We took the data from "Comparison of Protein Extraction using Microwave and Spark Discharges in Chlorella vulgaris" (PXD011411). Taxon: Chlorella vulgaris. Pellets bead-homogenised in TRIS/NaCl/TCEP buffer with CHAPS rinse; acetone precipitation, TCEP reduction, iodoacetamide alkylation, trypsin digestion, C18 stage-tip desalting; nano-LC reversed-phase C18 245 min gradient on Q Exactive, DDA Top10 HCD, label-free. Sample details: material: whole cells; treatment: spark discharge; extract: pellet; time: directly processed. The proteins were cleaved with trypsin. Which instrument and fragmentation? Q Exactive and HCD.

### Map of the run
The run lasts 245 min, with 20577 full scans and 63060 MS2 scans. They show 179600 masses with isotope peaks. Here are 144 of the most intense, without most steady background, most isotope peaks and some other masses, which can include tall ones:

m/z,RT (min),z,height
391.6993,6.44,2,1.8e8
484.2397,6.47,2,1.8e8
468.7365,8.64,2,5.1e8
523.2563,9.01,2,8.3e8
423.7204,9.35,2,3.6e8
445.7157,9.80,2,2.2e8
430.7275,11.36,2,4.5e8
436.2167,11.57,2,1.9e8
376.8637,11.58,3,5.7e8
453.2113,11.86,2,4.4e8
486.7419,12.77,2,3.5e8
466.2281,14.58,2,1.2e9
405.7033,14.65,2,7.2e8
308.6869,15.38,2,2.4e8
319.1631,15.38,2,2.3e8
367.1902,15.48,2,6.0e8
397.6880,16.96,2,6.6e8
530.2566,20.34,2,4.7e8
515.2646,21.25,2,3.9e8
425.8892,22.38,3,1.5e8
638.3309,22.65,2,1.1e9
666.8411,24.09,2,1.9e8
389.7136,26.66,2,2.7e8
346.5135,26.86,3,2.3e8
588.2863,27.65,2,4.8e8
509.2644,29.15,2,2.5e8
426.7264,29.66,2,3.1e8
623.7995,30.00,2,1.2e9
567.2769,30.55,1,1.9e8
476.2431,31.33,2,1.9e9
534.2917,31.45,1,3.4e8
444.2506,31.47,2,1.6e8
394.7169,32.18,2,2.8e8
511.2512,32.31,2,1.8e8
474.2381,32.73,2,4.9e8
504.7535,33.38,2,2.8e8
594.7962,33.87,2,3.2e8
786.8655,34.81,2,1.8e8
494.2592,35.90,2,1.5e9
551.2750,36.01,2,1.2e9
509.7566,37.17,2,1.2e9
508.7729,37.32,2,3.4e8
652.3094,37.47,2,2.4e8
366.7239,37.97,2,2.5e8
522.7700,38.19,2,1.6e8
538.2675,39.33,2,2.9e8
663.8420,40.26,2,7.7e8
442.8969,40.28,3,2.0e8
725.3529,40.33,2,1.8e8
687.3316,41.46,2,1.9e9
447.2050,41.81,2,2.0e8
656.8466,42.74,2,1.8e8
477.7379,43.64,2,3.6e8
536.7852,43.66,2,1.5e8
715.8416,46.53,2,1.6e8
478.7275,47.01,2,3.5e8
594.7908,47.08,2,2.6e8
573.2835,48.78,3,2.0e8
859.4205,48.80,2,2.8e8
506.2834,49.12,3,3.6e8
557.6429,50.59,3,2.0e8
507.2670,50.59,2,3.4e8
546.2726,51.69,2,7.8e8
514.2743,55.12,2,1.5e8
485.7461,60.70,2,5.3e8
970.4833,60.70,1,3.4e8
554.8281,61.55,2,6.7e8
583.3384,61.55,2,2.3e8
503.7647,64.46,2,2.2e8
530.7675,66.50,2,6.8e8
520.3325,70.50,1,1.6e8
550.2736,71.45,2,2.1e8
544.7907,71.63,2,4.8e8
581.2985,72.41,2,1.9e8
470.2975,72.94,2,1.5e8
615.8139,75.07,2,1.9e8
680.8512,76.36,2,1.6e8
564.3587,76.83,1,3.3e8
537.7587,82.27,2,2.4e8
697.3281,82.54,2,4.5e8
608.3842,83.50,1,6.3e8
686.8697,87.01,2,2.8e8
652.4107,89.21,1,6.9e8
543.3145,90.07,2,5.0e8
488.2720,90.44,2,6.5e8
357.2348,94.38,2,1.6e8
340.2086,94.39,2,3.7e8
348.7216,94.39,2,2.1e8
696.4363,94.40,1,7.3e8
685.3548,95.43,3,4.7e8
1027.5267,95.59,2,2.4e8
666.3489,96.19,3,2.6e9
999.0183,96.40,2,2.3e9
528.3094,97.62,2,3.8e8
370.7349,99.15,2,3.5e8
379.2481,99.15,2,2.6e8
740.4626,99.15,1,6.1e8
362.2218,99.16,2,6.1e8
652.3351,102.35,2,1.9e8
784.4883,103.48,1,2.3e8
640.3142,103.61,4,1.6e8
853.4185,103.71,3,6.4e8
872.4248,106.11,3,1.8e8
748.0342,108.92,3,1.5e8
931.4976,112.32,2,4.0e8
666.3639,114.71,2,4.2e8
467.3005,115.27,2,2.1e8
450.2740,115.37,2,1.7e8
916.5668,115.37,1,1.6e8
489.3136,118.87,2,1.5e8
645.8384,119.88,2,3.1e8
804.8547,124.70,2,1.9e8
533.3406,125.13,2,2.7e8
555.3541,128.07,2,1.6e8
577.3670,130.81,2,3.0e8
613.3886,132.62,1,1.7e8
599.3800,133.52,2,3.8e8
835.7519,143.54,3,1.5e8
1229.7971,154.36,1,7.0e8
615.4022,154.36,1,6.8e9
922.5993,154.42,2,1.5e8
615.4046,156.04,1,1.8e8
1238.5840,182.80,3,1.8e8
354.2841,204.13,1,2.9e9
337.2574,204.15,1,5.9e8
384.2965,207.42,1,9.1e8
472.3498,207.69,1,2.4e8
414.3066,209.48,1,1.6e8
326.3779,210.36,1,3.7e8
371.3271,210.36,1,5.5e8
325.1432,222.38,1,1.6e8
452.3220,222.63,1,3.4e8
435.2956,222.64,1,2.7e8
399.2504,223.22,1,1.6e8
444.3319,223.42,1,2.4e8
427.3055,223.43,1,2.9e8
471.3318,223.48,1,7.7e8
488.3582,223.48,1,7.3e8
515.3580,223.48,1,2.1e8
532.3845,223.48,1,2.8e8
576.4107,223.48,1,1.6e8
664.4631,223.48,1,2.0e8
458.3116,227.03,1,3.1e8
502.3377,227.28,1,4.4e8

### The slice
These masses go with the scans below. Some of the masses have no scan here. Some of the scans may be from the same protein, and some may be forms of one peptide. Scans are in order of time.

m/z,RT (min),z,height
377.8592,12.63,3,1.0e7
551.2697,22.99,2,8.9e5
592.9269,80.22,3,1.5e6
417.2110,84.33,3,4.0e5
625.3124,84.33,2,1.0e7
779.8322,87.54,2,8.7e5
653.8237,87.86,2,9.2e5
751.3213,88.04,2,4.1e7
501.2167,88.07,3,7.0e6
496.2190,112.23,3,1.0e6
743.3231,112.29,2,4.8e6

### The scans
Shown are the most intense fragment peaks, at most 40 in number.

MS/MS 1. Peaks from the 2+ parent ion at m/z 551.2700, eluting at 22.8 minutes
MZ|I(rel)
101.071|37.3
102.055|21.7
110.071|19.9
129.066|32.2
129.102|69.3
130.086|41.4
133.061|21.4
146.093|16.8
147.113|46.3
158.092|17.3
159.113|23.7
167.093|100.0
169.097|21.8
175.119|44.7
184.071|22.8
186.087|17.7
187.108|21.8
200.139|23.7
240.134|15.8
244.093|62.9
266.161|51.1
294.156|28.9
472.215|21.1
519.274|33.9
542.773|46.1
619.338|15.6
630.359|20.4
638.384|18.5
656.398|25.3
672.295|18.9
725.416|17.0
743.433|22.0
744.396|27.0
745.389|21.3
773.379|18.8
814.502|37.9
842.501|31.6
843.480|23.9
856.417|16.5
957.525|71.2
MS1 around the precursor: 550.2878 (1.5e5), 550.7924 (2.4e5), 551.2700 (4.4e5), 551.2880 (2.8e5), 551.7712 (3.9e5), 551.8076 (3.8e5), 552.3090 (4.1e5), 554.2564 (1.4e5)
Candidate: [+57.0215]-HVM[+15.9949]TNLGEK
Est. probability: 0.20
Runners-up: H[+57.0215]VM[+15.9949]TNLGEK [0.10]; anything else [0.70]
Labelled peaks (top candidate):
147.113,y1+
294.156,b2+
129.102,y1-H2O+
130.086,y1-NH3+
167.093,a1+
266.161,a2+
519.274,prec-CH4SO++
102.055,imm E
110.071,imm H

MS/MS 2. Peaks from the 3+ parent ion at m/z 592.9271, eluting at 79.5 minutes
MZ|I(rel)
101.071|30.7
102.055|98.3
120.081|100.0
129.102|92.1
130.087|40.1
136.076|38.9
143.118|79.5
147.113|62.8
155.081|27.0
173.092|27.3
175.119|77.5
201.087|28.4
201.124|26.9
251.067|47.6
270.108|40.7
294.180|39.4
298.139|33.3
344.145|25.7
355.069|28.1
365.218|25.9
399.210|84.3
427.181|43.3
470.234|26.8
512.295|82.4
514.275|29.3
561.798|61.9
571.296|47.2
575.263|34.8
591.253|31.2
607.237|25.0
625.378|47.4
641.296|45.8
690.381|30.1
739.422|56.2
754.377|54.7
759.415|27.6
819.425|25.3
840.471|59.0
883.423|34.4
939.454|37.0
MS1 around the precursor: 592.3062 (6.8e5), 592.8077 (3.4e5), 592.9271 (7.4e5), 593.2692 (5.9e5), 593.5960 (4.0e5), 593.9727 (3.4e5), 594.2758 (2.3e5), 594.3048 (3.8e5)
Candidate: M[+15.9949]KDTDSEAELM[+15.9949]EAFK
Est. probability: 0.99
Labelled peaks:
147.113,y1+
294.180,y2+
365.218,y3+
641.296,y5+
754.377,y6+
883.423,y7+
607.237,b5+
129.102,y1-H2O+
130.087,y1-NH3+
690.381,y6-CH4SO+
819.425,y7-CH4SO+
102.055,imm E
120.081,imm F

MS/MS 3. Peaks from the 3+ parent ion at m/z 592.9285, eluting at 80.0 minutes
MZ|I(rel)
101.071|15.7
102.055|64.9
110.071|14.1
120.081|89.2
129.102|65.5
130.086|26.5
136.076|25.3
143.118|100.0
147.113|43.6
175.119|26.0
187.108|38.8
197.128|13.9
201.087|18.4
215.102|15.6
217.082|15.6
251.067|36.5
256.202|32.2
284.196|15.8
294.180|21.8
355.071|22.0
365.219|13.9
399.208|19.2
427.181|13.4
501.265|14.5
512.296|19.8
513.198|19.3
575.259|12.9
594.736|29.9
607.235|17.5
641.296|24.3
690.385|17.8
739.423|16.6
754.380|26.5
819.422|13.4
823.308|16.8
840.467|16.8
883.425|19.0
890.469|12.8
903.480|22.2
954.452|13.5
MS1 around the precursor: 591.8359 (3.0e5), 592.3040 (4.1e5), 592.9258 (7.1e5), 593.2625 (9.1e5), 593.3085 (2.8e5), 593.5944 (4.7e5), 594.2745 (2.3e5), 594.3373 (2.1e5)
Same precursor as scan 2. Shared peaks include scan 2's b5+, y1+, y2+, y3+, y5+, y6+ and y7+.
Candidate: M[+15.9949]KDTDSEAELM[+15.9949]EAFK
Est. probability: 0.99
Labelled peaks:
147.113,y1+
294.180,y2+
365.219,y3+
641.296,y5+
754.380,y6+
883.425,y7+
954.452,y8+
607.235,b5+
823.308,b7+
129.102,y1-H2O+
130.086,y1-NH3+
690.385,y6-CH4SO+
819.422,y7-CH4SO+
102.055,imm E
120.081,imm F

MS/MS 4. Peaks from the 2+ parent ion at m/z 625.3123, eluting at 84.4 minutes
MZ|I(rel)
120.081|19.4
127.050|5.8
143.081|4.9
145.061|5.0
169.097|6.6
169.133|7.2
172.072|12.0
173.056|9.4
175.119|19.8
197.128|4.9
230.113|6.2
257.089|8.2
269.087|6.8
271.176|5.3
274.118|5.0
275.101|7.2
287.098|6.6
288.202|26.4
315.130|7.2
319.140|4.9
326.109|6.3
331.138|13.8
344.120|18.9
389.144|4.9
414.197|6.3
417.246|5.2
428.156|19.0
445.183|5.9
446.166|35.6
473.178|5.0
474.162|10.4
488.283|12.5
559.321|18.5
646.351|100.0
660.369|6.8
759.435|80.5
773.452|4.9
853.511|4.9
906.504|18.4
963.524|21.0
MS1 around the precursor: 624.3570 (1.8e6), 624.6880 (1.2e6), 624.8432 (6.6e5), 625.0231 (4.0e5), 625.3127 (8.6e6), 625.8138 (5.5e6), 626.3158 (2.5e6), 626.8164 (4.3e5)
Candidate: DGNGFISAAELR
Est. probability: 0.99
Labelled peaks:
175.119,y1+
288.202,y2+
417.246,y3+
488.283,y4+
559.321,y5+
646.351,y6+
759.435,y7+
906.504,y8+
963.524,y9+
173.056,b2+
287.098,b3+
344.120,b4+
271.176,y2-NH3+
269.087,b3-H2O+
326.109,b4-H2O+
473.178,b5-H2O+
474.162,b5-NH3+
145.061,a2+
143.081,int. AA
172.072,int. GN
230.113,int. SAA
319.140,int. NGF
120.081,imm F

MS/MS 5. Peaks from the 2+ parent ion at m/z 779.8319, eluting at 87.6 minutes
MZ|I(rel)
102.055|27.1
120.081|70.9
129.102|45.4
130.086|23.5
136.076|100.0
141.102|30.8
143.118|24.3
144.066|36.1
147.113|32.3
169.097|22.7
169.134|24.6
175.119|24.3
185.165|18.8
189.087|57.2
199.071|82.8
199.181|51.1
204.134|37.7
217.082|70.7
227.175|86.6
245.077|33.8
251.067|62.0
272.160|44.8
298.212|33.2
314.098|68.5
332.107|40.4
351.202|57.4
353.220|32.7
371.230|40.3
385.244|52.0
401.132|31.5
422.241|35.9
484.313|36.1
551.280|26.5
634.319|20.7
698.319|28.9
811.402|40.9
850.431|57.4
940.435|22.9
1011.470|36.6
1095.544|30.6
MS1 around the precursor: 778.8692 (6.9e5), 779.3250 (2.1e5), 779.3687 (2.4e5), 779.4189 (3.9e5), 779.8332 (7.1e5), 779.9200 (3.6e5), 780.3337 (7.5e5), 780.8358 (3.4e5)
Candidate: not identified

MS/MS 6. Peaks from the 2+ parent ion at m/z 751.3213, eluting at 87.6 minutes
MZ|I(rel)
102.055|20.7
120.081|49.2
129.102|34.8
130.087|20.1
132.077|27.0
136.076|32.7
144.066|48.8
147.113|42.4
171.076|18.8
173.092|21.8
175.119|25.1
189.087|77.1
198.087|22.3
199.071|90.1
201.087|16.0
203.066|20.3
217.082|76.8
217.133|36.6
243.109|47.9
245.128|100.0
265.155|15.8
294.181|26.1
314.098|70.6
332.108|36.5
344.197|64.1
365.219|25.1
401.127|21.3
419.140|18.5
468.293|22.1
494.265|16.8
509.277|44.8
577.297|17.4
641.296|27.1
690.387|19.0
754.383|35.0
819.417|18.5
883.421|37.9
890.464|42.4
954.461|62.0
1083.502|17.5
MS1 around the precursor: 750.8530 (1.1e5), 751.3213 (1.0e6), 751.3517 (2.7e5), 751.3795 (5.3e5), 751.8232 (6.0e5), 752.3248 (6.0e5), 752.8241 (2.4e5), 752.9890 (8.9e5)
Relative to scan 2, this peptide measures about 275.13 Da lighter. Shared peaks include scan 2's y1+, y2+, y3+, y5+, y6+ and y7+. Shifted by that mass: that scan's b5+ to 332.108 (b3+ here).
Candidate: DTDSEAELM[+15.9949]EAFK
Est. probability: 0.99
Labelled peaks:
147.113,y1+
294.181,y2+
365.219,y3+
494.265,y4+
641.296,y5+
754.383,y6+
883.421,y7+
954.461,y8+
1083.502,y9+
217.082,b2+
332.108,b3+
419.140,b4+
129.102,y1-H2O+
130.087,y1-NH3+
577.297,y5-CH4SO+
690.387,y6-CH4SO+
890.464,y8-CH4SO+
199.071,b2-H2O+
314.098,b3-H2O+
401.127,b4-H2O+
189.087,a2+
173.092,int. EA-CO
201.087,int. EA
203.066,int. DS
102.055,imm E
120.081,imm F

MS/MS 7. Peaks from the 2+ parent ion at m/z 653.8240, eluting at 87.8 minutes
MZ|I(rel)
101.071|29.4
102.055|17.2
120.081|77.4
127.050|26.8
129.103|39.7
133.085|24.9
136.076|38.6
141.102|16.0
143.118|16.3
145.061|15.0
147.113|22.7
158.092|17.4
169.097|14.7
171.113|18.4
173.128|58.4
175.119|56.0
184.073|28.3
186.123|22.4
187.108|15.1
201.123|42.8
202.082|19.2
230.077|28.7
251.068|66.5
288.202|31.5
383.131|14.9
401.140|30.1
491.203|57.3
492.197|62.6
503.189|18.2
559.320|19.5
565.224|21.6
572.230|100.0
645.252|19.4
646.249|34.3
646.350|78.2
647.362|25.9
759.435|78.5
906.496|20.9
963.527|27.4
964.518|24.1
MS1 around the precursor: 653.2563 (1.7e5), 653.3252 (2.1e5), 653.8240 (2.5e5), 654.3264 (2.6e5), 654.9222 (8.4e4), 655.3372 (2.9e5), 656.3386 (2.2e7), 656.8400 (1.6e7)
Candidate: [+57.0215]-DGNGFISAAELR
Est. probability: 0.35
Runners-up: D[+57.0215]GNGFISAAELR [0.25]; anything else [0.40]
Labelled peaks (top candidate):
175.119,y1+
288.202,y2+
559.320,y5+
646.350,y6+
759.435,y7+
906.496,y8+
963.527,y9+
230.077,b2+
401.140,b4+
158.092,y1-NH3+
383.131,b4-H2O+
145.061,a1+
202.082,a2+
102.055,imm E
120.081,imm F

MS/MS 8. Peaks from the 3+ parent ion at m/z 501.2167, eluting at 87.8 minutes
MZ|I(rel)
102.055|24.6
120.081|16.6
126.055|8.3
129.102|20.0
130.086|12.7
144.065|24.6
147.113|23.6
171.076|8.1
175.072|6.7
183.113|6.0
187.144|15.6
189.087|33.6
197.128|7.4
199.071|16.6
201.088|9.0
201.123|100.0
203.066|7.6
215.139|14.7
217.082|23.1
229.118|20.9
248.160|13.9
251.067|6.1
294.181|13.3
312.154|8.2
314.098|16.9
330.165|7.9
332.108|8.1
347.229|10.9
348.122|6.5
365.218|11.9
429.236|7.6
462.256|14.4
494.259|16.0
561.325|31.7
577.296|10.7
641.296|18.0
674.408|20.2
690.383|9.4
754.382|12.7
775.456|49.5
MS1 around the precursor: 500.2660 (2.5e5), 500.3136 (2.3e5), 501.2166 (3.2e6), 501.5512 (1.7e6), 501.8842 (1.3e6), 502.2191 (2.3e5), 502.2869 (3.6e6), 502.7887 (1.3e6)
Same neutral mass as scan 6, in a different charge state and at about the same time. Shared peaks include scan 6's b2+, b3+, y1+, y2+, y3+, y4+, y5+ and y6+.
Candidate: DTDSEAELM[+15.9949]EAFK
Est. probability: 0.99
Labelled peaks:
147.113,y1+
294.181,y2+
365.218,y3+
183.113,y3++
494.259,y4+
641.296,y5+
754.382,y6+
217.082,b2+
332.108,b3+
129.102,y1-H2O+
130.086,y1-NH3+
577.296,y5-CH4SO+
690.383,y6-CH4SO+
199.071,b2-H2O+
314.098,b3-H2O+
189.087,a2+
348.122,int. M[+15.9949]EA
102.055,imm E
120.081,imm F

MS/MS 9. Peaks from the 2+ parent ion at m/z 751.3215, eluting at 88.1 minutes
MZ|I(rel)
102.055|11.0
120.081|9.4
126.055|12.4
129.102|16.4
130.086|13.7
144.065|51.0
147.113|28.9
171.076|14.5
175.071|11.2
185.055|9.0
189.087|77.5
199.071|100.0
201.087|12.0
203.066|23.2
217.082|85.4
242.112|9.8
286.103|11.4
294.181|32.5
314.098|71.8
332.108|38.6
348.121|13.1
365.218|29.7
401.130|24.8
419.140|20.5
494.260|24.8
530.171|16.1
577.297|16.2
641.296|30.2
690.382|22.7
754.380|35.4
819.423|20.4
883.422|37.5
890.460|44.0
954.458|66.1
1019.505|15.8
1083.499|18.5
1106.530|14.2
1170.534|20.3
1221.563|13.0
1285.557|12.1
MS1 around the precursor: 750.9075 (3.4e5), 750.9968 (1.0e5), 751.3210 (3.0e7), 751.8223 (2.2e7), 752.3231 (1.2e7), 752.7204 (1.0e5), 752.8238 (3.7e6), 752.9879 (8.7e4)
The same neutral mass as scan 8, at another charge and at about the same time. The peaks in common include scan 8's b2+, b3+, y1+, y2+, y3+, y4+, y5+ and y6+.
Candidate: DTDSEAELM[+15.9949]EAFK
Est. probability: 0.99
Labelled peaks:
147.113,y1+
294.181,y2+
365.218,y3+
494.260,y4+
641.296,y5+
754.380,y6+
883.422,y7+
954.458,y8+
1083.499,y9+
1170.534,y10+
1285.557,y11+
217.082,b2+
332.108,b3+
419.140,b4+
129.102,y1-H2O+
130.086,y1-NH3+
577.297,y5-CH4SO+
690.382,y6-CH4SO+
819.423,y7-CH4SO+
890.460,y8-CH4SO+
1019.505,y9-CH4SO+
1106.530,y10-CH4SO+
1221.563,y11-CH4SO+
199.071,b2-H2O+
314.098,b3-H2O+
401.130,b4-H2O+
530.171,b5-H2O+
189.087,a2+
175.071,int. DS-CO
185.055,int. DS-H2O
201.087,int. EA
203.066,int. DS
348.121,int. M[+15.9949]EA
102.055,imm E
120.081,imm F

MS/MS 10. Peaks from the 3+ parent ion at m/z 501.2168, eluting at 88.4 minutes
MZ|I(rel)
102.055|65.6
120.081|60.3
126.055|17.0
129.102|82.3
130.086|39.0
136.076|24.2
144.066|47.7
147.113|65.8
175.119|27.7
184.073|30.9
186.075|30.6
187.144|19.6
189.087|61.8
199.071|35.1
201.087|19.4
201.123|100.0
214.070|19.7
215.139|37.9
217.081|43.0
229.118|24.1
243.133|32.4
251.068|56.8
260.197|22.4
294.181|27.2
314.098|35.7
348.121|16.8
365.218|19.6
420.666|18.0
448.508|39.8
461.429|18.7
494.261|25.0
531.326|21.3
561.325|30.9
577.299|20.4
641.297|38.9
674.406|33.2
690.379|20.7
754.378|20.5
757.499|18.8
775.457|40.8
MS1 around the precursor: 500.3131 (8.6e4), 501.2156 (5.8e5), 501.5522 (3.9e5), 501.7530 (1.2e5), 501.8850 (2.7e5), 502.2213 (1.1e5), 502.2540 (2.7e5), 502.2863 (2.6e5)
The same neutral mass as scan 9, in a different charge state and at about the same time. Shared peaks include scan 9's b2+, y1+, y2+, y3+, y4+, y5+ and y6+.
Candidate: DTDSEAELM[+15.9949]EAFK
Est. probability: 0.99
Labelled peaks:
147.113,y1+
294.181,y2+
365.218,y3+
494.261,y4+
641.297,y5+
754.378,y6+
217.081,b2+
129.102,y1-H2O+
130.086,y1-NH3+
577.299,y5-CH4SO+
690.379,y6-CH4SO+
199.071,b2-H2O+
314.098,b3-H2O+
189.087,a2+
348.121,int. M[+15.9949]EA
102.055,imm E
120.081,imm F

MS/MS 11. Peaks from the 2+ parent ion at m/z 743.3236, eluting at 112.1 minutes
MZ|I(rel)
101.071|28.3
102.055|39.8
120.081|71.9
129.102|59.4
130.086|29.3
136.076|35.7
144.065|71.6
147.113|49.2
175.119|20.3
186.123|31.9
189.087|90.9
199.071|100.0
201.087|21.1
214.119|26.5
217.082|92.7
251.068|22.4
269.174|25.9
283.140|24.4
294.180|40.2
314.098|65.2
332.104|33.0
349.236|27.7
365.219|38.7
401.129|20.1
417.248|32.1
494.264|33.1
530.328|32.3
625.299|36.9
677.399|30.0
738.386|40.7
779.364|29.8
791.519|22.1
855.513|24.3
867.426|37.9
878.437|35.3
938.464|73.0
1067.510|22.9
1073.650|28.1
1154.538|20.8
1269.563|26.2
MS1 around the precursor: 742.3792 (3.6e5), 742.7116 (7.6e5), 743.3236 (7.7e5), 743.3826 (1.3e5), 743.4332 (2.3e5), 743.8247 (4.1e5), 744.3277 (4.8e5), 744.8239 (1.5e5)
Compared with scan 6, this peptide measures about 16.00 Da lighter. The peaks in common include that scan's b2+, b3+, y1+, y2+, y3+ and y4+. Moved by the same mass: scan 6's y5+ to 625.299, y6+ to 738.386, y7+ to 867.426, y8+ to 938.464, y9+ to 1067.510.
Candidate: DTDSEAELMEAFK
Est. probability: 0.99
Labelled peaks:
147.113,y1+
294.180,y2+
365.219,y3+
494.264,y4+
625.299,y5+
738.386,y6+
867.426,y7+
938.464,y8+
1067.510,y9+
1154.538,y10+
1269.563,y11+
217.082,b2+
332.104,b3+
129.102,y1-H2O+
130.086,y1-NH3+
199.071,b2-H2O+
314.098,b3-H2O+
401.129,b4-H2O+
189.087,a2+
201.087,int. EA
102.055,imm E
120.081,imm F

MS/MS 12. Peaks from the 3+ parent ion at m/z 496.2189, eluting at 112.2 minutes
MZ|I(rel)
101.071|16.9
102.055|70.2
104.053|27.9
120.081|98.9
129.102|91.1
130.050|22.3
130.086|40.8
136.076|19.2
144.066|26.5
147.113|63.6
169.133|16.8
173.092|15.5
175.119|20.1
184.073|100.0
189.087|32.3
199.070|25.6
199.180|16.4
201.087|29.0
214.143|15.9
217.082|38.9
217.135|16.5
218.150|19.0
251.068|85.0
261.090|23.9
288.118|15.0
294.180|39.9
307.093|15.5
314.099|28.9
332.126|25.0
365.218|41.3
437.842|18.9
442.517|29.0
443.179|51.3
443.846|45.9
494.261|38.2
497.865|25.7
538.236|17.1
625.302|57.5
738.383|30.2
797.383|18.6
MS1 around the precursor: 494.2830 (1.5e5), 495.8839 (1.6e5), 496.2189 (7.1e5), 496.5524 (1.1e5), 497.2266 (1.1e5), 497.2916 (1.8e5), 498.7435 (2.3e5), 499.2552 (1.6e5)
Candidate: DTDSEAELMEAFK at M+1
Est. probability: 0.99
Labelled peaks:
147.113,y1+
294.180,y2+
365.218,y3+
494.261,y4+
625.302,y5+
738.383,y6+
217.082,b2+
129.102,y1-H2O+
130.086,y1-NH3+
199.070,b2-H2O+
314.099,b3-H2O+
189.087,a2+
288.118,int. SEA
332.126,int. MEA
102.055,imm E
104.053,imm M
120.081,imm F

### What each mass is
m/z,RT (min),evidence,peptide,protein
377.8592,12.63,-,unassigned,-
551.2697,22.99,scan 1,[+57.0215]-HVM[+15.9949]TNLGEK (only a guess),"Calmodulin (A0A9D4TNT3), if the peptide is right"
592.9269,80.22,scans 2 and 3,M[+15.9949]KDTDSEAELM[+15.9949]EAFK,Calmodulin (A0A9D4TNT3)
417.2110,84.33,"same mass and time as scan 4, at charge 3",DGNGFISAAELR,Calmodulin (A0A9D4TNT3)
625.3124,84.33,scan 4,DGNGFISAAELR,Calmodulin (A0A9D4TNT3)
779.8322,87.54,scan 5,unassigned,-
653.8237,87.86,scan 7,[+57.0215]-DGNGFISAAELR (only a guess),"Calmodulin (A0A9D4TNT3), if the peptide is right"
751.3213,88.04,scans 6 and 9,DTDSEAELM[+15.9949]EAFK,Calmodulin (A0A9D4TNT3)
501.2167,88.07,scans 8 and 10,DTDSEAELM[+15.9949]EAFK,Calmodulin (A0A9D4TNT3)
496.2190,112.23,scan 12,DTDSEAELMEAFK at M+1,Calmodulin (A0A9D4TNT3)
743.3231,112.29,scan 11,DTDSEAELMEAFK,Calmodulin (A0A9D4TNT3)

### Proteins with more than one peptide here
- Scans 2, 3, 4, 6, 8, 9, 10, 11 and 12: 3 peptides of Calmodulin (D9Q98_005101, A0A9D4TNT3). These scans cover residues 41-55 and 60-71 of its 113 residues. Scans 1 and 7 may belong here too.